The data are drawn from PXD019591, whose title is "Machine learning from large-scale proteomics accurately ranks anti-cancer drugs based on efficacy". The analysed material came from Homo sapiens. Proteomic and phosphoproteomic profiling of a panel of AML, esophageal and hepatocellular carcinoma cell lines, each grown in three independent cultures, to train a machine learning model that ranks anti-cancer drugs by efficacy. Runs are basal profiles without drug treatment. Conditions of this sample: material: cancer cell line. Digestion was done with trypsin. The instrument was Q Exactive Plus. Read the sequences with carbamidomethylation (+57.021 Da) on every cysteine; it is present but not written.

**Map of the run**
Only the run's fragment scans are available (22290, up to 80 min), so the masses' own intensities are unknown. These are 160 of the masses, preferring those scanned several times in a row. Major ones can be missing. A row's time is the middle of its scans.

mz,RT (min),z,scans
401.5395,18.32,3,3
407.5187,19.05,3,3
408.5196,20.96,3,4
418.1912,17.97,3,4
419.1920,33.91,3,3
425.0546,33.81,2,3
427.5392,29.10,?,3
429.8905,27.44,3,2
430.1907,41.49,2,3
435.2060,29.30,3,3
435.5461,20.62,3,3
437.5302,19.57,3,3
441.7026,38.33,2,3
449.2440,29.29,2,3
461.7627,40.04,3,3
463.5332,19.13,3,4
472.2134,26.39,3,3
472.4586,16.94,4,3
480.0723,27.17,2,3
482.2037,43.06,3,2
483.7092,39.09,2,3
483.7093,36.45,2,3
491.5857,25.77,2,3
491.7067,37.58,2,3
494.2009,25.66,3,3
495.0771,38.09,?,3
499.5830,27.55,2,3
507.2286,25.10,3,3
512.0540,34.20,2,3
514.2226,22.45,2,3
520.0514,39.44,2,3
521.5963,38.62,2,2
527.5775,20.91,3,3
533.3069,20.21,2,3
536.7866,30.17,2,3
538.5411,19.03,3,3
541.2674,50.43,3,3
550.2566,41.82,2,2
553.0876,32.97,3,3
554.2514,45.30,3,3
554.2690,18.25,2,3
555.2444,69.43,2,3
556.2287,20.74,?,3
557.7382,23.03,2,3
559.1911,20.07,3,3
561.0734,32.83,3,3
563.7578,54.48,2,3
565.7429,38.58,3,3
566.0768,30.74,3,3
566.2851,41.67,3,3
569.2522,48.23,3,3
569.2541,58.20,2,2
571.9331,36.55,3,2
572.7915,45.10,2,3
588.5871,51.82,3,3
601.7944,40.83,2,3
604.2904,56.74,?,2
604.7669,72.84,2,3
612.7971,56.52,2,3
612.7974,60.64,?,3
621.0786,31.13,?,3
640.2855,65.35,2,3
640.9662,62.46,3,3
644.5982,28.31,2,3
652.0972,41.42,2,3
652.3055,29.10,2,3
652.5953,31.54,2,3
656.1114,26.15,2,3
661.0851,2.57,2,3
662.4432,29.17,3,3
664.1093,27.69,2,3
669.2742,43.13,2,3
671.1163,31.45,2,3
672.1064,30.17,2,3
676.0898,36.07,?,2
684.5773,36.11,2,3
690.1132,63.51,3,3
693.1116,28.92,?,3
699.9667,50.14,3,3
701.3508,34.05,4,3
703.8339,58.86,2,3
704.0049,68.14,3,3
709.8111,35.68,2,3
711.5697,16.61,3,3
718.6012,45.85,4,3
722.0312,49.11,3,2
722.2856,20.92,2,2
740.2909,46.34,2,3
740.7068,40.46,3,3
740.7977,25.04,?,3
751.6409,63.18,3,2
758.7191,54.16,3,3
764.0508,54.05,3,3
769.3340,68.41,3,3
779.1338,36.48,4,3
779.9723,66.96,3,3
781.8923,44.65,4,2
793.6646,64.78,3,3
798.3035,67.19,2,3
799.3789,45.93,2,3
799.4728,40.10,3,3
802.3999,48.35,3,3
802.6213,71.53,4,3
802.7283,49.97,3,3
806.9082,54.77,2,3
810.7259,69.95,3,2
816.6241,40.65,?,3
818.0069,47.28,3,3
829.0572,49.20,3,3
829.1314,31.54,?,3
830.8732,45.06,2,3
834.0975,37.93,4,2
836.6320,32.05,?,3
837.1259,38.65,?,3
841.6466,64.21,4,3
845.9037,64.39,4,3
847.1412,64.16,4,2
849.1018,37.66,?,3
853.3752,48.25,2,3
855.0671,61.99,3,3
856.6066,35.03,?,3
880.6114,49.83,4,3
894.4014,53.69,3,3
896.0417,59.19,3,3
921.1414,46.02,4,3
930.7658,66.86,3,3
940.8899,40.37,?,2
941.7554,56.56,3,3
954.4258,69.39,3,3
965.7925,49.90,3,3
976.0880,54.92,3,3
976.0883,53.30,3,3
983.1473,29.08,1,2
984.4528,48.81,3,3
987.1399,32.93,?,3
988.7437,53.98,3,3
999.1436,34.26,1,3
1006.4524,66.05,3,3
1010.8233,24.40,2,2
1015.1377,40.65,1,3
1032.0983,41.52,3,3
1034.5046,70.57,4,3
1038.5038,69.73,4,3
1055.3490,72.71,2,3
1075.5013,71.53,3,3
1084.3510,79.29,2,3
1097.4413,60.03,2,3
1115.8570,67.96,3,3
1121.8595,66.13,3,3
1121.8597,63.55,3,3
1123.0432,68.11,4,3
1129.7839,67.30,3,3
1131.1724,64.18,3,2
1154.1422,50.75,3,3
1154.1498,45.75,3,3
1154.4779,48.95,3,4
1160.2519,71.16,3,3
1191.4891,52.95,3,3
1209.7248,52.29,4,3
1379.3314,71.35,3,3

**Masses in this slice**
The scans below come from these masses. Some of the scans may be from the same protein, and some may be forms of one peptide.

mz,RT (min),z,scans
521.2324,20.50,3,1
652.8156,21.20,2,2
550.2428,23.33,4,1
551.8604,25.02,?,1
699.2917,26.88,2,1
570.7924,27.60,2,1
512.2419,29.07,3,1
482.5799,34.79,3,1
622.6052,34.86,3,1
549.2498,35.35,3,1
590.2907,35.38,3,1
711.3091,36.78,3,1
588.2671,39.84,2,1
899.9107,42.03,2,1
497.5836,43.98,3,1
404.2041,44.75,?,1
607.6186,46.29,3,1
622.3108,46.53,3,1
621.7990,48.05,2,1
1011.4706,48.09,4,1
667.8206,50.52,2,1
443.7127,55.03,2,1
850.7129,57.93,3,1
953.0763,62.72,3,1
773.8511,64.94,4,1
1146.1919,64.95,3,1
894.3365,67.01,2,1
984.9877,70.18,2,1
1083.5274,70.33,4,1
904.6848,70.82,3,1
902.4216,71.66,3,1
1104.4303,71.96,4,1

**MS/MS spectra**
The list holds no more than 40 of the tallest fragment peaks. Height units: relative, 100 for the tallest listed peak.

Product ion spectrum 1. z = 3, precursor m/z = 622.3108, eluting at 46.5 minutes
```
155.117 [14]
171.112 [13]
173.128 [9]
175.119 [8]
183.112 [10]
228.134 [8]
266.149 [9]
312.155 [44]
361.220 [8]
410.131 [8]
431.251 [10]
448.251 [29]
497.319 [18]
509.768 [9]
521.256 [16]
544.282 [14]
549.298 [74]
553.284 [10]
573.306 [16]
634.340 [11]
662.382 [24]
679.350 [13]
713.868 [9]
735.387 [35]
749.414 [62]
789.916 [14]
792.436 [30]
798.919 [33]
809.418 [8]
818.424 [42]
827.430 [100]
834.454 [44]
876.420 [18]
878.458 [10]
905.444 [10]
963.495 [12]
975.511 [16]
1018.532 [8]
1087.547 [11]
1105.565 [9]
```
Interpretation: LGGLRPES[+79.9663]PESLTSVSR
ID confidence: firm
Protein: Coiled-coil domain-containing protein 86 (CCDC86, Q9H6F5)
Peaks accounted for: b(2) = 171.112; y(1) = 175.119; b(3) = 228.134; y(5)-H2O++ = 266.149; y(3) = 361.220; y(4) = 448.251; b(5) = 497.319; b(10)-H3PO4++ = 509.768; y(5) = 549.298; b(11)-H3PO4++ = 553.284; y(6) = 662.382; y(13)-H3PO4++ = 713.868; y(7) = 749.414; b(8)-H3PO4 = 792.436; y(15)-H3PO4++ = 798.919; y(16)-H3PO4++ = 827.430; y(16)++ = 876.420; y(8) = 878.458; y(9) = 975.511; b(10)-H3PO4 = 1018.532; b(11)-H3PO4 = 1105.565

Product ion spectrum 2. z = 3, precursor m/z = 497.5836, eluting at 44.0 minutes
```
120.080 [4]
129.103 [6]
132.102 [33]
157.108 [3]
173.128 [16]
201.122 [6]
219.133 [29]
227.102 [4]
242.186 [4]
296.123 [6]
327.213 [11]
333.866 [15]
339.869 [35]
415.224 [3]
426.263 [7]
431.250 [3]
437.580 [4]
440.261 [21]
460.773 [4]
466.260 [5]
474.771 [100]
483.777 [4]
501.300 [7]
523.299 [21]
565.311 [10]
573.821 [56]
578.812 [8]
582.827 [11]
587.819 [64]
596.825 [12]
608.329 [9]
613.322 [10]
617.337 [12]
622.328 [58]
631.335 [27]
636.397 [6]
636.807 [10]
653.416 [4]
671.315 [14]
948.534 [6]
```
Interpretation: RLGGLRPES[+79.9663]PESL
ID confidence: firm
Protein: Coiled-coil domain-containing protein 86 (CCDC86, Q9H6F5)
Peaks accounted for: y(1) = 132.102; y(2)-H2O = 201.122; y(2) = 219.133; internal PE = 227.102; b(3) = 327.213; b(8)-H2O++ = 431.250; b(8)++ = 440.261; b(9)-H3PO4++ = 474.771; b(10)-H3PO4++ = 523.299; b(11)-H3PO4++ = 587.819; b(12)-H3PO4++ = 631.335; b(6)-NH3 = 636.397; b(11)++ = 636.807; b(6) = 653.416; b(12)-H2O++ = 671.315; b(9)-H3PO4 = 948.534

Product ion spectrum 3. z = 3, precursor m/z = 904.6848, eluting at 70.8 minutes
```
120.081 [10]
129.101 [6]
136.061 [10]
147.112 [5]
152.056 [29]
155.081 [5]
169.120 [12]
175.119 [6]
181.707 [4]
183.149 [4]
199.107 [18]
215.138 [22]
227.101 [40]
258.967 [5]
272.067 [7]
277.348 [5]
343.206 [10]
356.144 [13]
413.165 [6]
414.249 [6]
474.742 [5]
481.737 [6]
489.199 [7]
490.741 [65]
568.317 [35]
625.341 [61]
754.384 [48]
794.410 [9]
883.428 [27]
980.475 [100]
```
Interpretation: LFPEFDDS[+79.9663]DY[+79.9663]DEVPEEGPGAPAR
ID confidence: good
Protein: Arf-GAP with Rho-GAP domain, ANK repeat and PH domain-containing protein 1 (ARAP1, Q96P48)
Peaks accounted for: imm. F = 120.081; internal GP = 155.081; y(1) = 175.119; internal PE-CO = 199.107; internal PE = 227.101; y(3) = 343.206; internal PEE = 356.144; internal PEEG = 413.165; y(4) = 414.249; y(10)-H2O++ = 481.737; internal PEFD = 489.199; y(10)++ = 490.741; y(6) = 568.317; y(7) = 625.341; y(8) = 754.384; y(9) = 883.428; y(10) = 980.475

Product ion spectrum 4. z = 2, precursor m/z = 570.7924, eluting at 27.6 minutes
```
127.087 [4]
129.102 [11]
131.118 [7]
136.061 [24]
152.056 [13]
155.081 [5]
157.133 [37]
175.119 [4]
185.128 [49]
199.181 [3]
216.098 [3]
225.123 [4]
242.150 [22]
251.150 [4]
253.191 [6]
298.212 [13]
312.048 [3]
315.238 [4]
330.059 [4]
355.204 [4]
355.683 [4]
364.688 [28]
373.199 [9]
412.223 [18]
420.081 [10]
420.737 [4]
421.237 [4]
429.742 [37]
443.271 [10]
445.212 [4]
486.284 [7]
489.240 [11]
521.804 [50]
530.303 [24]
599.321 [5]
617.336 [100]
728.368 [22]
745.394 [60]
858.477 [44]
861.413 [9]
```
Interpretation: no reliable match

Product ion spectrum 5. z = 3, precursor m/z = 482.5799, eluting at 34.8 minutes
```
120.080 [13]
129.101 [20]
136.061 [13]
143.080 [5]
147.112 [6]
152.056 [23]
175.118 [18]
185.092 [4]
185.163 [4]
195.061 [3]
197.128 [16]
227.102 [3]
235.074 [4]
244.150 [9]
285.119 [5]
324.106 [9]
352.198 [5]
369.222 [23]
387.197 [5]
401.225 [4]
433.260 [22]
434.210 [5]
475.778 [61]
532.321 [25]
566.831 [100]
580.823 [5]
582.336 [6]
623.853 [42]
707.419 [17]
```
Interpretation: TNS[+79.9663]LSRPGALPPR
ID confidence: firm
Protein: SH3 domain-containing kinase-binding protein 1 (SH3KBP1, Q96B97)
Peaks accounted for: y(1) = 175.118; b(3)-H3PO4 = 285.119; y(3)-NH3 = 352.198; y(3) = 369.222; y(9)++ = 475.778; y(10)++ = 532.321; y(11)-H3PO4++ = 566.831; y(12)-H3PO4++ = 623.853; y(7) = 707.419

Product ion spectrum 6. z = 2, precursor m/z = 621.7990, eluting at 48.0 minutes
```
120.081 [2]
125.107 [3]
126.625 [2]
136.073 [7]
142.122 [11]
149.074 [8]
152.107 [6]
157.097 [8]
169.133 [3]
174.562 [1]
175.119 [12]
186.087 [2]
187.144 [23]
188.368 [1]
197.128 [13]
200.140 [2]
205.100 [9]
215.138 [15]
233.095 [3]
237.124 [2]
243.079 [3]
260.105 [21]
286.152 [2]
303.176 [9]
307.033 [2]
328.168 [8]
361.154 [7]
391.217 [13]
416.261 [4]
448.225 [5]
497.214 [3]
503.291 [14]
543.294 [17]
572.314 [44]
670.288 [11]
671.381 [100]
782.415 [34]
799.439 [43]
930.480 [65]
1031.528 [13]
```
Interpretation: LTMQVS[+79.9663]SLQR
ID confidence: good
Protein: Protein DEK (DEK, P35659)
Peaks accounted for: y(1) = 175.119; a(2) = 187.144; b(2)-H2O = 197.128; internal TM-CO = 205.100; b(2) = 215.138; internal TM = 233.095; internal MQ = 260.105; y(2)-NH3 = 286.152; y(2) = 303.176; b(3)-H2O = 328.168; internal TMQ = 361.154; y(3) = 416.261; y(4) = 503.291; y(5)-H3PO4 = 572.314; y(5) = 670.288; y(6)-H3PO4 = 671.381; y(7)-H3PO4 = 799.439; y(8)-H3PO4 = 930.480; y(9)-H3PO4 = 1031.528

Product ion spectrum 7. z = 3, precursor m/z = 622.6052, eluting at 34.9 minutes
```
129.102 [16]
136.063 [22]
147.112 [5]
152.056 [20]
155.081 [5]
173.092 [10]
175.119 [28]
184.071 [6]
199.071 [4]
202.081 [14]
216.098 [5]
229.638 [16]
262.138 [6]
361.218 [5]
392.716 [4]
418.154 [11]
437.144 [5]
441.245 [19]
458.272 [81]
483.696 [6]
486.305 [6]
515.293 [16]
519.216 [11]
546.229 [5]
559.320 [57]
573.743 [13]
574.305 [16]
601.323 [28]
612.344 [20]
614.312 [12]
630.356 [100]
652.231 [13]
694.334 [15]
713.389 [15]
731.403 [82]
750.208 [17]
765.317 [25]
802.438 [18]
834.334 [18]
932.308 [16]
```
Interpretation: SQS[+79.9663]HDDLSNATATPSVR
ID confidence: good
Protein: Phospholipid transfer protein C2CD2L (C2CD2L, O14523)
Peaks accounted for: internal AT-H2O = 155.081; internal AT = 173.092; y(1) = 175.119; internal SN-H2O = 184.071; b(2)-NH3 = 199.071; internal SN = 202.081; b(2) = 216.098; y(4)++ = 229.638; y(3) = 361.218; y(8)-H2O++ = 392.716; y(4)-NH3 = 441.245; y(4) = 458.272; b(9)-H3PO4++ = 483.696; b(10)-H3PO4++ = 519.216; y(5) = 559.320; y(6)-H2O = 612.344; y(6) = 630.356; b(6)-H3PO4 = 652.231; y(7)-H2O = 713.389; y(7) = 731.403; b(6) = 750.208; b(7)-H3PO4 = 765.317; y(8) = 802.438; b(8)-H2O = 932.308

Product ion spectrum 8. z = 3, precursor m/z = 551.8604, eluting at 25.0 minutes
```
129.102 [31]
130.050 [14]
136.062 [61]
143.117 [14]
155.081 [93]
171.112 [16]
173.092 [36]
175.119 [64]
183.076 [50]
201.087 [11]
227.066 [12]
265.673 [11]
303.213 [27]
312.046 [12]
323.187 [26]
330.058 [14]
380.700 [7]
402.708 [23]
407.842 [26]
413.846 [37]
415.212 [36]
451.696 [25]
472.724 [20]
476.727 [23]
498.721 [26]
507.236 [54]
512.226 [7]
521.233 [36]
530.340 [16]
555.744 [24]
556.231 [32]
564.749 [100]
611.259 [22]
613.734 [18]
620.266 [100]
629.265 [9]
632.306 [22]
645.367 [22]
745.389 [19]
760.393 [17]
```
Interpretation: EAEDS[+79.9663]DS[+79.9663]DDNIKR
ID confidence: firm
Protein: Protein IWS1 homolog (IWS1, Q96ST2)
Peaks accounted for: a(2) = 173.092; y(1) = 175.119; b(2)-H2O = 183.076; b(2) = 201.087; y(4)++ = 265.673; y(2) = 303.213; y(5)++ = 323.187; y(6)++ = 380.700; y(7)-H3PO4++ = 415.212; y(8)-H3PO4++ = 472.724; y(4) = 530.340; y(10)-H3PO4++ = 613.734; y(5) = 645.367; y(6) = 760.393

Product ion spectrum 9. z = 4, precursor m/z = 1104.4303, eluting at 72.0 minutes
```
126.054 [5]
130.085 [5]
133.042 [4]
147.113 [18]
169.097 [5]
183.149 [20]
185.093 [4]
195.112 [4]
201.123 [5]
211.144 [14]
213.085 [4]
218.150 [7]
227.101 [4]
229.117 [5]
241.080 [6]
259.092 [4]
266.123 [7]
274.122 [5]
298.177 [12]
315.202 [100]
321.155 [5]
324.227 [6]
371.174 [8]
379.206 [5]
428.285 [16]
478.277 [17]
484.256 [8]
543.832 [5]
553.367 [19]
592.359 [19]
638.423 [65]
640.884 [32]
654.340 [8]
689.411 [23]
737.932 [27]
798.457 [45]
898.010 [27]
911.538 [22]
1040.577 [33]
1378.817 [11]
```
Interpretation: HQIVTMS[+79.9663]NDVS[+79.9663]EEES[+79.9663]EEEEEDSDEEEVELCPILPAK
ID confidence: speculative
Close rivals: HQIVTMS[+79.9663]NDVS[+79.9663]EEESEEEEEDS[+79.9663]DEEEVELCPILPAK (speculative); HQIVTMS[+79.9663]NDVSEEES[+79.9663]EEEEEDS[+79.9663]DEEEVELCPILPAK (speculative); HQIVT[+79.9663]MSNDVS[+79.9663]EEES[+79.9663]EEEEEDSDEEEVELCPILPAK (speculative)
Protein: Nucleoplasmin-3 (NPM3, O75607), if the peptide is right
Peaks accounted for (top candidate): y(1)-NH3 = 130.085; imm. C(cam) = 133.042; y(1) = 147.113; internal PA = 169.097; internal PI-CO = 183.149; y(2)-NH3 = 201.123; internal PI = 211.144; y(2) = 218.150; internal EV = 229.117; internal EE-H2O = 241.080; internal EE = 259.092; b(2) = 266.123; internal LC = 274.122; y(3)-NH3 = 298.177; y(3) = 315.202; internal PIL = 324.227; internal LCP = 371.174; b(3) = 379.206; y(4) = 428.285; b(4) = 478.277; internal LCPI = 484.256; y(6) = 638.423; y(7) = 798.457; y(8) = 911.538; y(9) = 1040.577

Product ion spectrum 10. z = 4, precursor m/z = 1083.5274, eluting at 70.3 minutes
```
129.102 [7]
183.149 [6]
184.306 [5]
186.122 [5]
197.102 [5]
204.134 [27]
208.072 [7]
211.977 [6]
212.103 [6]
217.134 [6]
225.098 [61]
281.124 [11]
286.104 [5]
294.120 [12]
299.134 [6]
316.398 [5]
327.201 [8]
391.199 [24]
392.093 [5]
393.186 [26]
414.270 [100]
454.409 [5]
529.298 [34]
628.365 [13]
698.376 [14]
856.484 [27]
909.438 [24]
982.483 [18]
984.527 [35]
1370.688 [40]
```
Interpretation: SHS[+79.9663]VGGPLQNIDFTQRPFHGISTVS[+79.9663]LPNSLQEVVDPLGK
ID confidence: speculative
Close rivals: SHS[+79.9663]VGGPLQNIDFTQRPFHGIS[+79.9663]TVSLPNSLQEVVDPLGK (speculative); SHS[+79.9663]VGGPLQNIDFTQRPFHGIST[+79.9663]VSLPNSLQEVVDPLGK (speculative); SHS[+79.9663]VGGPLQNIDFT[+79.9663]QRPFHGISTVSLPNSLQEVVDPLGK (speculative)
Protein: DENN domain-containing protein 4C (DENND4C, Q5VZ89), if the peptide is right
Peaks accounted for (top candidate): y(1)-H2O = 129.102; y(2)-H2O = 186.122; a(2) = 197.102; y(2) = 204.134; internal PN = 212.103; b(2) = 225.098; internal PNS-H2O = 281.124; b(3)-H3PO4 = 294.120; internal PNS = 299.134; b(3) = 392.093; b(4)-H3PO4 = 393.186; y(4) = 414.270; y(5) = 529.298; y(6) = 628.365; y(13)++ = 698.376; y(8) = 856.484; b(18)-H3PO4++ = 982.483; y(9) = 984.527

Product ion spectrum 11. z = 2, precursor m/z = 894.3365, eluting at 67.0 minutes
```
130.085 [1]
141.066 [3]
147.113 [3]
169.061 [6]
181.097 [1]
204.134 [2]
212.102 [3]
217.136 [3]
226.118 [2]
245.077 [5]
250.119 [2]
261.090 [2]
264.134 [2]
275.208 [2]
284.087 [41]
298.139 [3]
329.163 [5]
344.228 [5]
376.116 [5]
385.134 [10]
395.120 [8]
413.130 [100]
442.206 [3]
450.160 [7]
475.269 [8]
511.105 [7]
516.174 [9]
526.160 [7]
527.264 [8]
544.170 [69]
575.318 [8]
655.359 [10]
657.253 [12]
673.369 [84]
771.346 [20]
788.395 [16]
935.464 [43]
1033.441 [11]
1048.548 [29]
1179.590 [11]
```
Interpretation: [+42.0106]-S[+79.9663]GDEMIFDPTMS[+79.9663]KK
ID confidence: firm
Protein: Eukaryotic translation initiation factor 2 subunit 2 (EIF2S2, P20042)
Peaks accounted for: y(1)-NH3 = 130.085; y(1) = 147.113; b(2)-H3PO4 = 169.061; internal DE = 245.077; internal EM = 261.090; y(2) = 275.208; b(3)-H3PO4 = 284.087; y(3)-H3PO4 = 344.228; internal DEM = 376.116; b(4)-H3PO4 = 413.130; y(3) = 442.206; y(4)-H3PO4 = 475.269; b(4) = 511.105; b(5)-H3PO4 = 544.170; b(6)-H3PO4 = 657.253; y(6)-H3PO4 = 673.369; y(6) = 771.346; y(7)-H3PO4 = 788.395; y(8)-H3PO4 = 935.464; y(8) = 1033.441; y(9)-H3PO4 = 1048.548; y(10)-H3PO4 = 1179.590

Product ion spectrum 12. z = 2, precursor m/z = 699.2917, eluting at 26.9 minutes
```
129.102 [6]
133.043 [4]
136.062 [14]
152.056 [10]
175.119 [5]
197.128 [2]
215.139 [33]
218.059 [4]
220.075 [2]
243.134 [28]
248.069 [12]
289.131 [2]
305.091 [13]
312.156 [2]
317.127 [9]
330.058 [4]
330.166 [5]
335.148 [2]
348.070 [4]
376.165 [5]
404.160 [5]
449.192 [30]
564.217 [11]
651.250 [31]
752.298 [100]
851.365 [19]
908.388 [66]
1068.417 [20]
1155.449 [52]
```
Interpretation: LESCGVTSDNCR
ID confidence: firm
Protein: Ribonuclease inhibitor (RNH1, P13489)
Peaks accounted for: imm. C(cam) = 133.043; y(1) = 175.119; a(2) = 215.139; internal CG = 218.059; internal SC-CO = 220.075; b(2) = 243.134; internal SC = 248.069; internal SCG = 305.091; b(3)-H2O = 312.156; internal CGV = 317.127; b(3) = 330.166; y(2) = 335.148; internal SCGV = 404.160; y(3) = 449.192; y(4) = 564.217; y(5) = 651.250; y(6) = 752.298; y(7) = 851.365; y(8) = 908.388; y(9) = 1068.417; y(10) = 1155.449

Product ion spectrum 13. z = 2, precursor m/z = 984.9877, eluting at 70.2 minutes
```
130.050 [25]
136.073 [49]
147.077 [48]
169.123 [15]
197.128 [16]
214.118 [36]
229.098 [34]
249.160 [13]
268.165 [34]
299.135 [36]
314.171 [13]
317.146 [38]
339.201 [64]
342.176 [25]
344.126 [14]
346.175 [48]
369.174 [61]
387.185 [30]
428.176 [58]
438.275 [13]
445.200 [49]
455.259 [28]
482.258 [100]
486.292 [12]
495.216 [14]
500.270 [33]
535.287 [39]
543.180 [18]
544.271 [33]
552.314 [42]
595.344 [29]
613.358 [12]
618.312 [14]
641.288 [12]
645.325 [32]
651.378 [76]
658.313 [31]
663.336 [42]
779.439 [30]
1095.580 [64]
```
Interpretation: IYSVEALPVAAVNVQS[+79.9663]TQ
ID confidence: fair
Close rivals: IYSVEALPVAAVNVQST[+79.9663]Q (speculative)
Protein: FAST kinase domain-containing protein 2, mitochondrial (FASTKD2, Q9NYY8)
Peaks accounted for (top candidate): y(1)-NH3 = 130.050; imm. Y = 136.073; y(1) = 147.077; a(2) = 249.160; internal PVA = 268.165; internal EAL = 314.171; y(3)-H3PO4 = 317.146; internal PVAA = 339.201; internal NVQ = 342.176; b(3)-H2O = 346.175; internal SVEA = 387.185; y(4)-H3PO4 = 445.200; y(4) = 543.180; y(5)-H3PO4 = 544.271; internal PVAAVN = 552.314; b(6)-H2O = 645.325; y(6)-H3PO4 = 658.313; b(6) = 663.336; y(11)-H3PO4 = 1095.580

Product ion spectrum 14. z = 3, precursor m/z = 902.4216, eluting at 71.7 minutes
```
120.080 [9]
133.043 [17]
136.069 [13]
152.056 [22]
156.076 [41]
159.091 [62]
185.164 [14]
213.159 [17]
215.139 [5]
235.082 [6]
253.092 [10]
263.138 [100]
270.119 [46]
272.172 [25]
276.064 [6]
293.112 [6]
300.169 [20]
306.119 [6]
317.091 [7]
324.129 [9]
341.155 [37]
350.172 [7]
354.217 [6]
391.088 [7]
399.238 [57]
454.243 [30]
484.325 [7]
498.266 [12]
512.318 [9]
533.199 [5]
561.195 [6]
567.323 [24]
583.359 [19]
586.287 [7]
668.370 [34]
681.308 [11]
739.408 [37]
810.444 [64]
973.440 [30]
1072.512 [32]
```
Interpretation: VLWLADCDVSDSSCSSLAATLLANH
ID confidence: firm
Protein: Ribonuclease inhibitor (RNH1, P13489)
Peaks accounted for: imm. C(cam) = 133.043; y(1) = 156.076; imm. W = 159.091; a(2) = 185.164; b(2) = 213.159; internal TL = 215.139; y(2)-NH3 = 253.092; y(2) = 270.119; internal DC = 276.064; internal LW = 300.169; y(3)-NH3 = 324.129; y(3) = 341.155; internal DCD = 391.088; b(3) = 399.238; y(4) = 454.243; a(4) = 484.325; b(4) = 512.318; y(5) = 567.323; b(5) = 583.359; y(6) = 668.370; y(7) = 739.408; y(8) = 810.444; b(8) = 973.440; b(9) = 1072.512

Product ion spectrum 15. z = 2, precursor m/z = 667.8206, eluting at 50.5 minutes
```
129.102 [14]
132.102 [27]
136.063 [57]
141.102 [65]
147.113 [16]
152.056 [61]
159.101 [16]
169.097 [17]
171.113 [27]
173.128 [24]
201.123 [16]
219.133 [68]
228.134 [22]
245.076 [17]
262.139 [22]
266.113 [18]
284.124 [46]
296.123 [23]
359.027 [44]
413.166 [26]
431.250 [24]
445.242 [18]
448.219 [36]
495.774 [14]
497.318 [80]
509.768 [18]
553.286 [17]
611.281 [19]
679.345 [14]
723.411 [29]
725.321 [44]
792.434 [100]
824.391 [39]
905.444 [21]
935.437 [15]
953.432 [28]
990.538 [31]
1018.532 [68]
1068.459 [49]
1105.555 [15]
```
Against scan 2, the neutral mass is about 156.10 Da lighter. Recurring here: that scan's y(1) and y(2). Moved by the same mass: scan 2's b(3) to 171.113 (b(2) here), b(6) to 497.318 (b(5) here).
Interpretation: LGGLRPES[+79.9663]PESL
ID confidence: firm
Protein: Coiled-coil domain-containing protein 86 (CCDC86, Q9H6F5)
Peaks accounted for: y(1) = 132.102; b(2) = 171.113; y(2)-H2O = 201.123; y(2) = 219.133; b(3) = 228.134; b(5) = 497.318; b(10)-H3PO4++ = 509.768; b(11)-H3PO4++ = 553.286; y(11)++ = 611.281; b(7) = 723.411; b(8)-H3PO4 = 792.434; b(10)-H3PO4 = 1018.532; b(11)-H3PO4 = 1105.555

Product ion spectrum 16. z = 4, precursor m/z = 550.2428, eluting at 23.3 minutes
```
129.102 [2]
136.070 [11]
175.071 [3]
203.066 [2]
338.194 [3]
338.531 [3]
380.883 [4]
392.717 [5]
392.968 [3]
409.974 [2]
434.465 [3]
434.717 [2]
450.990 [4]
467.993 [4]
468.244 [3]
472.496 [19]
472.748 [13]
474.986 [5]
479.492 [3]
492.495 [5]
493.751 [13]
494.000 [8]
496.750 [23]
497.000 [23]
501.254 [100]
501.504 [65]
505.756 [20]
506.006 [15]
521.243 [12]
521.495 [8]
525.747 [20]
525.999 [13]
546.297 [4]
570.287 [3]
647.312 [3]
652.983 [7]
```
Interpretation: unknown

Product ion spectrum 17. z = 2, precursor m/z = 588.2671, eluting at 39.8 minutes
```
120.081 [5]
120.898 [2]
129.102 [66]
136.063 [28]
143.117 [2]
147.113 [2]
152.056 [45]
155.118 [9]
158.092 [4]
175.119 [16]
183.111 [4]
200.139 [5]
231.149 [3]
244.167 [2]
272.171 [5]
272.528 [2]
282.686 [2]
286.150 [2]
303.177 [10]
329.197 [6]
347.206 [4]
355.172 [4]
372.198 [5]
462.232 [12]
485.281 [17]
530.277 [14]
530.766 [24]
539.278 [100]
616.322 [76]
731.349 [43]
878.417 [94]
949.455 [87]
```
Interpretation: KAFDMIS[+79.9663]QR
ID confidence: firm
Protein: PDZ domain-containing protein GIPC1 (GIPC1, O14908)
Peaks accounted for: imm. F = 120.081; y(1)-NH3 = 158.092; y(1) = 175.119; b(2)-NH3 = 183.111; b(2) = 200.139; y(2)-NH3 = 286.150; y(2) = 303.177; b(3)-H2O = 329.197; b(3) = 347.206; y(3)-H3PO4 = 372.198; b(4) = 462.232; y(4)-H3PO4 = 485.281; precursor-H3PO4++ = 539.278; y(5)-H3PO4 = 616.322; y(6)-H3PO4 = 731.349; y(7)-H3PO4 = 878.417; y(8)-H3PO4 = 949.455

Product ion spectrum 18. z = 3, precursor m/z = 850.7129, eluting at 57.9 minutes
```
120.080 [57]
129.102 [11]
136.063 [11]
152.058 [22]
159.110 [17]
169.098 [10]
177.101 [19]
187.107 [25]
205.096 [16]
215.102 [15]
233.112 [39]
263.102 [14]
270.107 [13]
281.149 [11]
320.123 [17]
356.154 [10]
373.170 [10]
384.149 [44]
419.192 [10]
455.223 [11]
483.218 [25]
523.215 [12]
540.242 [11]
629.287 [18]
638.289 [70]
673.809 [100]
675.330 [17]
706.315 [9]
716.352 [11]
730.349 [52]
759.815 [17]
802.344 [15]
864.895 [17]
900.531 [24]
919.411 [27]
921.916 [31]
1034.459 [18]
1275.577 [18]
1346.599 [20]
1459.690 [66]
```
Interpretation: unidentified

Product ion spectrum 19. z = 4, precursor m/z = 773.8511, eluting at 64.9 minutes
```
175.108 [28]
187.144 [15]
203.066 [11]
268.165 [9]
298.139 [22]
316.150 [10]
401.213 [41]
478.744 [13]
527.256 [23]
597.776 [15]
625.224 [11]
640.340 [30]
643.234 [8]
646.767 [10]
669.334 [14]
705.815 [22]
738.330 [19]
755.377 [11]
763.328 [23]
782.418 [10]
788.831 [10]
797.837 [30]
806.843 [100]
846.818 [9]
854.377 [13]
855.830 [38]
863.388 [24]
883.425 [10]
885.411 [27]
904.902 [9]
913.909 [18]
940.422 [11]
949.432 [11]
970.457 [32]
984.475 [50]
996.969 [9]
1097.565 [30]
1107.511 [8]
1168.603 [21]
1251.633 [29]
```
Interpretation: DSLLDGHFVLATLSDTDSHSQDLGS[+79.9663]PER
ID confidence: firm
Protein: Cell cycle checkpoint control protein RAD9A (RAD9A, Q99638)
Peaks accounted for: b(2) = 203.066; b(3)-H2O = 298.139; b(3) = 316.150; y(3) = 401.213; y(5)-H3PO4 = 527.256; y(11)-H3PO4++ = 597.776; y(5) = 625.224; y(6)-H3PO4 = 640.340; y(11)++ = 646.767; y(13)-H3PO4++ = 705.815; b(7) = 738.330; y(7)-H3PO4 = 755.377; y(14)-H3PO4++ = 763.328; y(15)-H3PO4++ = 806.843; y(15)-H2O++ = 846.818; y(15)++ = 855.830; y(16)-H3PO4++ = 863.388; y(8)-H3PO4 = 883.425; b(8) = 885.411; y(17)-H3PO4++ = 913.909; y(18)-H3PO4++ = 949.432; y(9)-H3PO4 = 970.457; b(9) = 984.475; b(10) = 1097.565; y(10)-H3PO4 = 1107.511; b(11) = 1168.603; b(12)-H2O = 1251.633

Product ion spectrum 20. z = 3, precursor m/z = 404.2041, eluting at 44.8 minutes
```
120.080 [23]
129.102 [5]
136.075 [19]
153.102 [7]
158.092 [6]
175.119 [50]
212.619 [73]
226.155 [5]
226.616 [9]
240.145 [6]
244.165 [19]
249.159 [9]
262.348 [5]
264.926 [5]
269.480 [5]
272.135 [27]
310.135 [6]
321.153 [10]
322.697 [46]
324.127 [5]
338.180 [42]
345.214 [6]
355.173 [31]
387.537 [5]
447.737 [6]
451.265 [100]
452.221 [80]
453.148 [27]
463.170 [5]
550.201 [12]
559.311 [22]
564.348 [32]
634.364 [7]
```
Interpretation: DRT[+79.9663]PPLLYR
ID confidence: firm
Protein: RNA-binding protein 15 (RBM15, Q96T37)
Peaks accounted for: imm. Y = 136.075; y(1)-NH3 = 158.092; y(1) = 175.119; b(4)-H3PO4++ = 226.616; b(2) = 272.135; y(2)-NH3 = 321.153; b(5)++ = 324.127; y(2) = 338.180; b(3)-H3PO4 = 355.173; y(3) = 451.265; b(4)-H3PO4 = 452.221; b(3) = 453.148; b(4) = 550.201; y(4) = 564.348

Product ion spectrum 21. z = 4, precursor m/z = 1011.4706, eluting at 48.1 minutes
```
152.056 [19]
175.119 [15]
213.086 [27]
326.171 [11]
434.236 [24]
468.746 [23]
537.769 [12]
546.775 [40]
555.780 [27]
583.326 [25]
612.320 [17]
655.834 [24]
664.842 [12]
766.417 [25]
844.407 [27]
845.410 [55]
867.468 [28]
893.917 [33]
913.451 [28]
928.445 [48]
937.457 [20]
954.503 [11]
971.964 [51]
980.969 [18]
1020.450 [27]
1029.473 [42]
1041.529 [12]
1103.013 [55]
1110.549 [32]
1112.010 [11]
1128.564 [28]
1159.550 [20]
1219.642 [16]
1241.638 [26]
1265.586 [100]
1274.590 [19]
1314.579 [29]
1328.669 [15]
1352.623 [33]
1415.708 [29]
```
Interpretation: RPPSQSLTSSSLSSPDIFDSPS[+79.9663]PEEDKEEHISLAHR
ID confidence: fair
Close rivals: RPPSQSLTSSSLSSPDIFDS[+79.9663]PSPEEDKEEHISLAHR (speculative)
Protein: SH3 domain-containing kinase-binding protein 1 (SH3KBP1, Q96B97)
Peaks accounted for (top candidate): y(1) = 175.119; internal PD = 213.086; internal PDI = 326.171; b(8)++ = 434.236; b(9)-H2O++ = 468.746; y(9)-NH3++ = 537.769; b(11)-H2O++ = 555.780; y(5) = 583.326; b(12)-H2O++ = 612.320; b(13)-H2O++ = 655.834; b(13)++ = 664.842; b(7) = 766.417; y(14)++ = 845.410; b(8) = 867.468; y(16)-H3PO4++ = 928.445; b(9) = 954.503; y(17)-H3PO4++ = 971.964; y(18)-H3PO4++ = 1029.473; b(10) = 1041.529; y(19)-H3PO4++ = 1103.013; b(11)-H2O = 1110.549; b(11) = 1128.564; y(20)-H3PO4++ = 1159.550; y(10) = 1219.642; b(12) = 1241.638; y(22)-H3PO4++ = 1265.586; y(22)++ = 1314.579; b(13) = 1328.669; y(24)-H3PO4++ = 1352.623; b(14) = 1415.708

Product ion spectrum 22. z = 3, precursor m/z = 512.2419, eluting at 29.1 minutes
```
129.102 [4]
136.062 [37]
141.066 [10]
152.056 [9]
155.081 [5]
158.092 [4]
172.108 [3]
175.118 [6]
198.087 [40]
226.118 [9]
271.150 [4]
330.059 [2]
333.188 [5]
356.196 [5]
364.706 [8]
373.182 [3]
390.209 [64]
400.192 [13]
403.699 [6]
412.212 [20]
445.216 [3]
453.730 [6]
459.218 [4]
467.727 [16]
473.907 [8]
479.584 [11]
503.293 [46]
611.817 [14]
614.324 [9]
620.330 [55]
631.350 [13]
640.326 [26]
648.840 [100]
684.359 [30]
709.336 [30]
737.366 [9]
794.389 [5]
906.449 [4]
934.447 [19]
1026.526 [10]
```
Interpretation: S[+79.9663]AGGRPGSGPQLGTGR
ID confidence: firm
Protein: PDZ domain-containing protein GIPC1 (GIPC1, O14908)
Peaks accounted for: b(2)-H3PO4 = 141.066; internal PG = 155.081; y(1)-NH3 = 158.092; y(1) = 175.118; b(3)-H3PO4 = 198.087; internal PQ = 226.118; internal GGR = 271.150; y(3) = 333.188; y(7)-NH3++ = 356.196; y(7)++ = 364.706; y(4)-NH3 = 373.182; y(4) = 390.209; b(10)-H3PO4++ = 403.699; b(11)-H3PO4++ = 467.727; precursor-H3PO4+++ = 479.584; y(5) = 503.293; y(13)-NH3++ = 611.817; y(6)-NH3 = 614.324; y(13)++ = 620.330; y(6) = 631.350; y(14)-NH3++ = 640.326; y(14)++ = 648.840; y(15)++ = 684.359; b(9)-H3PO4 = 709.336; b(11)-H3PO4 = 934.447; y(11) = 1026.526

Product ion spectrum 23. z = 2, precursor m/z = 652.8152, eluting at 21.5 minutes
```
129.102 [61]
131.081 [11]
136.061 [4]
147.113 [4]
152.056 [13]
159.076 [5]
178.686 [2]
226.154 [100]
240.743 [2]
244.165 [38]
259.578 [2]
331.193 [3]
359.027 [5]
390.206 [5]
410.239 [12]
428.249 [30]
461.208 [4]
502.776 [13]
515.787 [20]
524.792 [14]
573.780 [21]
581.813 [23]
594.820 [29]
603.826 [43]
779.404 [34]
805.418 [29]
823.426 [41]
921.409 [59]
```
Interpretation: no confident match

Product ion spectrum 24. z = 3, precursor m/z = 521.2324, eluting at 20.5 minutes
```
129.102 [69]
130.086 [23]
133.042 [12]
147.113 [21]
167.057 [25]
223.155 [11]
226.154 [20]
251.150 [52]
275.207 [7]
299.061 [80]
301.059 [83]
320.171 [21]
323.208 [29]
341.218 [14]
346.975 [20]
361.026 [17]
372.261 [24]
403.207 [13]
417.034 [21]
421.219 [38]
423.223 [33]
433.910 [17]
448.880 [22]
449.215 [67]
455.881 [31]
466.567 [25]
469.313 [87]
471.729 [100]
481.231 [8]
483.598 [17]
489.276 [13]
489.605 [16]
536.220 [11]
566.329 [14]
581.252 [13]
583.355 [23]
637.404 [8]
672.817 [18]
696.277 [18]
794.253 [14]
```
Interpretation: HLS[+79.9663]TCDGQNPPKK
ID confidence: tentative
Close rivals: HLST[+79.9663]CDGQNPPKK (tentative)
Protein: NF-kappa-B-repressing factor (NKRF, O15226)
Peaks accounted for (top candidate): y(1)-H2O = 129.102; y(1)-NH3 = 130.086; imm. C(cam) = 133.042; y(1) = 147.113; a(2) = 223.155; b(2) = 251.150; y(2) = 275.207; b(3)-H3PO4 = 320.171; internal PPK = 323.208; y(3) = 372.261; b(4)-H3PO4 = 421.219; y(4) = 469.313; y(5)-NH3 = 566.329; b(5)-H3PO4 = 581.252; y(5) = 583.355; b(6)-H3PO4 = 696.277; b(6) = 794.253

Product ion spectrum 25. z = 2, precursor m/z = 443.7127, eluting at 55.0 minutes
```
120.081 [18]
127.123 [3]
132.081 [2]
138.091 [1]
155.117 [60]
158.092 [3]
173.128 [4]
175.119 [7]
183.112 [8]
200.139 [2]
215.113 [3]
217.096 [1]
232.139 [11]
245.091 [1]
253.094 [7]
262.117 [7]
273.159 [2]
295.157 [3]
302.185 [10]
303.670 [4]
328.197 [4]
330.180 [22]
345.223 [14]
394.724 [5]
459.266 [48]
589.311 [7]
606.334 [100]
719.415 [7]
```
Interpretation: S[+79.9663]IFNLGR
ID confidence: firm
Protein: Rho GTPase-activating protein 31 (ARHGAP31, Q2M1Z3) (or a close relative)
Peaks accounted for: imm. F = 120.081; y(1)-NH3 = 158.092; y(1) = 175.119; b(2)-H3PO4 = 183.112; y(2)-NH3 = 215.113; y(2) = 232.139; a(2) = 253.094; internal FN = 262.117; y(5)-NH3++ = 295.157; y(5)++ = 303.670; y(3)-NH3 = 328.197; b(3)-H3PO4 = 330.180; y(3) = 345.223; precursor-H3PO4++ = 394.724; y(4) = 459.266; y(5)-NH3 = 589.311; y(5) = 606.334; y(6) = 719.415

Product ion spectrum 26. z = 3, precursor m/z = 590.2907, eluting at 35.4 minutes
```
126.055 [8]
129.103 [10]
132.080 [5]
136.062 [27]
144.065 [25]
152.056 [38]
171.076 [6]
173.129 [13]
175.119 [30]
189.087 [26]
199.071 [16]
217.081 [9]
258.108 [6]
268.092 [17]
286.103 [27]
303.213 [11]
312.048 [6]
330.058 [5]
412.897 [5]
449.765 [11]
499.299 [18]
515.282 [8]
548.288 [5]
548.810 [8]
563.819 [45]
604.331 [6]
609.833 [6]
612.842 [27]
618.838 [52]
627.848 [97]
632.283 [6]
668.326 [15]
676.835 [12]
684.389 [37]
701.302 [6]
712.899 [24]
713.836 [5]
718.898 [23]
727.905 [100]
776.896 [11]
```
Interpretation: DTSIQEVVSRPSS[+79.9663]KR
ID confidence: tentative
Close rivals: DTSIQEVVS[+79.9663]RPSSKR (speculative); DTSIQEVVSRPS[+79.9663]SKR (speculative)
Protein: MAP7 domain-containing protein 3 (MAP7D3, Q8IWC1)
Peaks accounted for (top candidate): y(1) = 175.119; a(2) = 189.087; b(2)-H2O = 199.071; b(2) = 217.081; internal QE = 258.108; b(3)-H2O = 286.103; y(2) = 303.213; y(8)-H3PO4++ = 449.765; y(9)-H3PO4++ = 499.299; y(9)++ = 548.288; y(10)-H3PO4++ = 563.819; y(11)-H3PO4++ = 627.848; y(11)-NH3++ = 668.326; y(11)++ = 676.835; y(12)-H3PO4++ = 684.389; y(13)-H3PO4++ = 727.905; y(13)++ = 776.896

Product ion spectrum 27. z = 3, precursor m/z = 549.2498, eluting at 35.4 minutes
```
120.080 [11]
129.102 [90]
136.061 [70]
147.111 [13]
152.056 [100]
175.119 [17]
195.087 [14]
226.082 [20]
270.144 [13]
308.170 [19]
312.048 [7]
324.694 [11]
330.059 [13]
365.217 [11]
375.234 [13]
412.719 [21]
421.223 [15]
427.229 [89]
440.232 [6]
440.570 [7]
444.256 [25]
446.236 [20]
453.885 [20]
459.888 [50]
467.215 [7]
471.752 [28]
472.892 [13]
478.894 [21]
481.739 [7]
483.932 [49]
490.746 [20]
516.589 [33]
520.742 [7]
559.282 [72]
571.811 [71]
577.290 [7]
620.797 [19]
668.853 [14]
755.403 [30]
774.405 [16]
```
Interpretation: LGHSLS[+79.9663]VSKDS[+79.9663]ISR
ID confidence: fair
Close rivals: LGHSLSVS[+79.9663]KDS[+79.9663]ISR (speculative); LGHSLS[+79.9663]VSKDSIS[+79.9663]R (speculative)
Protein: Junctional cadherin 5-associated protein (JCAD, Q9P266)
Peaks accounted for (top candidate): y(1) = 175.119; b(3) = 308.170; y(3) = 375.234; y(4)-H3PO4 = 444.256; precursor-H3PO4+++ = 516.589; y(9)-H3PO4++ = 520.742; y(5)-H3PO4 = 559.282; y(10)-H3PO4++ = 577.290; y(11)-H3PO4++ = 620.797; y(7)-H3PO4 = 774.405

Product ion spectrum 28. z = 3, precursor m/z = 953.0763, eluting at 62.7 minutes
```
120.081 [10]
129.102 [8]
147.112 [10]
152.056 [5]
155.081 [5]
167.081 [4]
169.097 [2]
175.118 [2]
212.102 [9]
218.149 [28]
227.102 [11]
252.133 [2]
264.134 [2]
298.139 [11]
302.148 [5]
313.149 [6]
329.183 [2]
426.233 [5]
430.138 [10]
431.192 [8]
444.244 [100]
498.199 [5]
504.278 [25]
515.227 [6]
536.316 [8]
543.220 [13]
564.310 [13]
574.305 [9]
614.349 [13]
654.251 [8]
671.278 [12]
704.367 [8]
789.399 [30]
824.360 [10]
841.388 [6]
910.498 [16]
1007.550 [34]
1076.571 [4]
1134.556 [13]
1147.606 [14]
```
Interpretation: MDS[+79.9663]NIQGIENPGFEAS[+79.9663]PPAQGIPEAK
ID confidence: firm
Protein: V-type immunoglobulin domain-containing suppressor of T-cell activation (VSIR, Q9H7M9)
Peaks accounted for: imm. F = 120.081; y(1)-H2O = 129.102; y(1) = 147.112; internal PG = 155.081; internal PA = 169.097; internal NP = 212.102; y(2) = 218.149; internal PE = 227.102; internal PEA = 298.139; internal PGF = 302.148; y(3)-H2O = 329.183; y(4)-H2O = 426.233; b(4)-H3PO4 = 430.138; internal PGFE = 431.192; y(4) = 444.244; y(10)++ = 504.278; b(5)-H3PO4 = 543.220; internal PPAQGI = 564.310; y(12)-H3PO4++ = 574.305; y(6) = 614.349; b(6)-H3PO4 = 671.278; y(16)-H3PO4++ = 789.399; b(8)-H3PO4 = 841.388; y(9) = 910.498; y(10) = 1007.550; y(11)-H3PO4 = 1076.571; y(12)-H3PO4 = 1147.606

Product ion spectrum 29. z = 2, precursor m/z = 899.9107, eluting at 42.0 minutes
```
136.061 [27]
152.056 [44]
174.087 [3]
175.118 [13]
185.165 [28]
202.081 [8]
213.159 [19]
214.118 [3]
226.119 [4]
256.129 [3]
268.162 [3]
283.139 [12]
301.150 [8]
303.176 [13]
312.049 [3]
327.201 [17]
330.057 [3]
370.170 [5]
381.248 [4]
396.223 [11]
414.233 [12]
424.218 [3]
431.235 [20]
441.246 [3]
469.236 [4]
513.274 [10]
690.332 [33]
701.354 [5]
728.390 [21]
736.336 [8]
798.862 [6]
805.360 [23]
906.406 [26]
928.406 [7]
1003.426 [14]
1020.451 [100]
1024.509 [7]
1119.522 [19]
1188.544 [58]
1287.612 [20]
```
Interpretation: LVNSVS[+79.9663]VNTDCVQQR
ID confidence: firm
Protein: NEDD4-binding protein 2 (N4BP2, Q86UW6)
Peaks accounted for: internal NS-CO = 174.087; y(1) = 175.118; a(2) = 185.165; internal NS = 202.081; b(2) = 213.159; internal VN = 214.118; internal VNS-H2O = 283.139; internal VNS = 301.150; y(2) = 303.176; b(3) = 327.201; b(4)-H2O = 396.223; b(4) = 414.233; y(3) = 431.235; y(4)-NH3 = 513.274; y(5) = 690.332; y(6) = 805.360; y(7) = 906.406; y(8)-NH3 = 1003.426; y(8) = 1020.451; y(9) = 1119.522; y(10)-H3PO4 = 1188.544; y(11)-H3PO4 = 1287.612

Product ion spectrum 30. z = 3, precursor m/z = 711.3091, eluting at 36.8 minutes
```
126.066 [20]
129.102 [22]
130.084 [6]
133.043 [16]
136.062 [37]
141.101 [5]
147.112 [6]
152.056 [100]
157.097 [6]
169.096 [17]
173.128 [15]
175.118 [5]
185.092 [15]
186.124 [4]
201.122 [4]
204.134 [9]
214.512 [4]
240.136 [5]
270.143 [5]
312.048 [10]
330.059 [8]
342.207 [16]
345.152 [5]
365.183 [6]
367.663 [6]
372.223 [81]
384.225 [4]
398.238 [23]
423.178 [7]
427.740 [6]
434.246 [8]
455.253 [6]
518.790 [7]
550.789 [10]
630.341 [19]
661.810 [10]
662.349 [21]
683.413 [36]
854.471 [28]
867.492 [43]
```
Interpretation: KVSSSS[+79.9663]PQS[+79.9663]GCPSPTIPAGK
ID confidence: speculative
Close rivals: KVSSS[+79.9663]S[+79.9663]PQSGCPSPTIPAGK (speculative); KVSS[+79.9663]SS[+79.9663]PQSGCPSPTIPAGK (speculative); KVS[+79.9663]SSS[+79.9663]PQSGCPSPTIPAGK (speculative)
Protein: Putative Polycomb group protein ASXL2 (ASXL2, Q76L83), if the peptide is right
Peaks accounted for (top candidate): y(1)-H2O = 129.102; y(1)-NH3 = 130.084; imm. C(cam) = 133.043; y(1) = 147.112; y(2)-H2O = 186.124; y(2) = 204.134; y(7)++ = 342.207; y(4) = 372.223; b(4)-H2O = 384.225; y(9)++ = 434.246; y(7) = 683.413; y(9) = 867.492

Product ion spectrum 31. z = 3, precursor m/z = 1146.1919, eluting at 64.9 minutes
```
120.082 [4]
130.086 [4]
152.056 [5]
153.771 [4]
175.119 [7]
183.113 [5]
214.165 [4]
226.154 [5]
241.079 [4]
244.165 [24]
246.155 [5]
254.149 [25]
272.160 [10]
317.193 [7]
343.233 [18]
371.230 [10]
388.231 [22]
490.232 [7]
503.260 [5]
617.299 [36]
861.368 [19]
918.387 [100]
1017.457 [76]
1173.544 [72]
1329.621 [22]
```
Interpretation: VTAVPVS[+79.9663]AADSTEELAEVEEGVGVVGEDNDAAAR
ID confidence: tentative
Close rivals: VTAVPVSAADS[+79.9663]TEELAEVEEGVGVVGEDNDAAAR (speculative); VTAVPVSAADST[+79.9663]EELAEVEEGVGVVGEDNDAAAR (speculative)
Protein: M-phase phosphoprotein 8 (MPHOSPH8, Q99549)
Peaks accounted for (top candidate): y(1) = 175.119; b(2)-H2O = 183.113; a(3) = 244.165; y(2) = 246.155; b(3)-H2O = 254.149; b(3) = 272.160; y(3) = 317.193; a(4) = 343.233; b(4) = 371.230; y(4) = 388.231; y(5) = 503.260; y(6) = 617.299; y(8) = 861.368; y(9) = 918.387; y(10) = 1017.457; y(12) = 1173.544; y(14) = 1329.621

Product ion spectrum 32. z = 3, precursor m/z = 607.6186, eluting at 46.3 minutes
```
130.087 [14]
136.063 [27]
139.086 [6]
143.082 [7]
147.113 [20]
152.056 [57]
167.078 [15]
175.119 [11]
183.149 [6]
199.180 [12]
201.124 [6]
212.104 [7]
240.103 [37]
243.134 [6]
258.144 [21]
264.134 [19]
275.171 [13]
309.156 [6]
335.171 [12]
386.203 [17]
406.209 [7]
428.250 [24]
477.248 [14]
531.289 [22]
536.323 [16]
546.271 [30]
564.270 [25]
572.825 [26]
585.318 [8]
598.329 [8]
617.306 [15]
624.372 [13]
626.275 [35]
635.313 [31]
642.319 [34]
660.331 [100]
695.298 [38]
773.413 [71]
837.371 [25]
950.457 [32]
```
Interpretation: AAS[+79.9663]PPASASDLIEQQQK
ID confidence: good
Protein: Striatin-interacting protein 1 (STRIP1, Q5VSL9)
Peaks accounted for: y(1)-NH3 = 130.087; b(2) = 143.082; y(1) = 147.113; b(3)-H3PO4 = 212.104; internal IE = 243.134; y(2)-NH3 = 258.144; y(2) = 275.171; b(4)-H3PO4 = 309.156; y(3)-NH3 = 386.203; b(5)-H3PO4 = 406.209; b(6)-H3PO4 = 477.248; y(4) = 531.289; b(8)-H3PO4 = 635.313; y(5)-H2O = 642.319; y(5) = 660.331; y(6) = 773.413; b(10)-H3PO4 = 837.371; b(11)-H3PO4 = 950.457

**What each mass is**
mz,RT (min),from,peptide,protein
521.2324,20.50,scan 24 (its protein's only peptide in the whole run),HLS[+79.9663]TCDGQNPPKK (site uncertain),NKRF (rests on one peptide)
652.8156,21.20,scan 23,unlabelled,-
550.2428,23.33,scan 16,unlabelled,-
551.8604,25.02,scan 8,EAEDS[+79.9663]DS[+79.9663]DDNIKR,IWS1
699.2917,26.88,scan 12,LESCGVTSDNCR,RNH1
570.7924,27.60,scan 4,unlabelled,-
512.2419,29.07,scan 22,S[+79.9663]AGGRPGSGPQLGTGR,GIPC1
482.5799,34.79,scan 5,TNS[+79.9663]LSRPGALPPR,SH3KBP1
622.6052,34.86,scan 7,SQS[+79.9663]HDDLSNATATPSVR,C2CD2L
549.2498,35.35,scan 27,LGHSLS[+79.9663]VSKDS[+79.9663]ISR (site uncertain),JCAD
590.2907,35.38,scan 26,DTSIQEVVSRPSS[+79.9663]KR (site uncertain),MAP7D3
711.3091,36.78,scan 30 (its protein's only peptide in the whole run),KVSSSS[+79.9663]PQS[+79.9663]GCPSPTIPAGK (only a guess),"ASXL2, if the peptide is right (rests on one peptide)"
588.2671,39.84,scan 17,KAFDMIS[+79.9663]QR,GIPC1
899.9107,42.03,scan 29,LVNSVS[+79.9663]VNTDCVQQR,N4BP2
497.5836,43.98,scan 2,RLGGLRPES[+79.9663]PESL,CCDC86
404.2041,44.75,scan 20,DRT[+79.9663]PPLLYR,RBM15
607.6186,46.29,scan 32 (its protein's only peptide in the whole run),AAS[+79.9663]PPASASDLIEQQQK,STRIP1 (rests on one peptide)
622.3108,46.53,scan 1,LGGLRPES[+79.9663]PESLTSVSR,CCDC86
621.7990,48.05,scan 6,LTMQVS[+79.9663]SLQR,DEK
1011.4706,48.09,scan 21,RPPSQSLTSSSLSSPDIFDSPS[+79.9663]PEEDKEEHISLAHR (site uncertain),SH3KBP1
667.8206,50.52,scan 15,LGGLRPES[+79.9663]PESL,CCDC86
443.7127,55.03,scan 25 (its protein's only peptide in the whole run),S[+79.9663]IFNLGR,ARHGAP31 (or a close relative) (rests on one peptide)
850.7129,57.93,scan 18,unlabelled,-
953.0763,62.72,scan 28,MDS[+79.9663]NIQGIENPGFEAS[+79.9663]PPAQGIPEAK,VSIR
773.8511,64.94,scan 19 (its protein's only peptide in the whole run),DSLLDGHFVLATLSDTDSHSQDLGS[+79.9663]PER,RAD9A (rests on one peptide)
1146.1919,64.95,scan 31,VTAVPVS[+79.9663]AADSTEELAEVEEGVGVVGEDNDAAAR (site uncertain),MPHOSPH8
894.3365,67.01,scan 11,[+42.0106]-S[+79.9663]GDEMIFDPTMS[+79.9663]KK,EIF2S2
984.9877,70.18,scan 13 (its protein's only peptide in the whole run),IYSVEALPVAAVNVQS[+79.9663]TQ (site uncertain),FASTKD2 (rests on one peptide)
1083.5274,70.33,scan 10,SHS[+79.9663]VGGPLQNIDFTQRPFHGISTVS[+79.9663]LPNSLQEVVDPLGK (only a guess),"DENND4C, if the peptide is right"
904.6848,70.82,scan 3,LFPEFDDS[+79.9663]DY[+79.9663]DEVPEEGPGAPAR,ARAP1
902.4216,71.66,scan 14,VLWLADCDVSDSSCSSLAATLLANH,RNH1
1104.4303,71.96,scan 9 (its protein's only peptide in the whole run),HQIVTMS[+79.9663]NDVS[+79.9663]EEES[+79.9663]EEEEEDSDEEEVELCPILPAK (only a guess),"NPM3, if the peptide is right (rests on one peptide)"

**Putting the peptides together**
- Scans 1, 2 and 15: 3 peptides of Coiled-coil domain-containing protein 86 (CCDC86, Q9H6F5). These scans cover residues 10-27 of its 360 residues.
- Scans 5 and 21: 2 peptides of SH3 domain-containing kinase-binding protein 1 (SH3KBP1, Q96B97). These scans cover residues 408-420 and 490-525 of its 665 residues.
- Scans 12 and 14: 2 peptides of Ribonuclease inhibitor (RNH1, P13489). These scans cover residues 206-217 and 374-398 of its 461 residues.
- Scans 17 and 22: 2 peptides of PDZ domain-containing protein GIPC1 (GIPC1, O14908). These scans cover residues 216-240 of its 333 residues.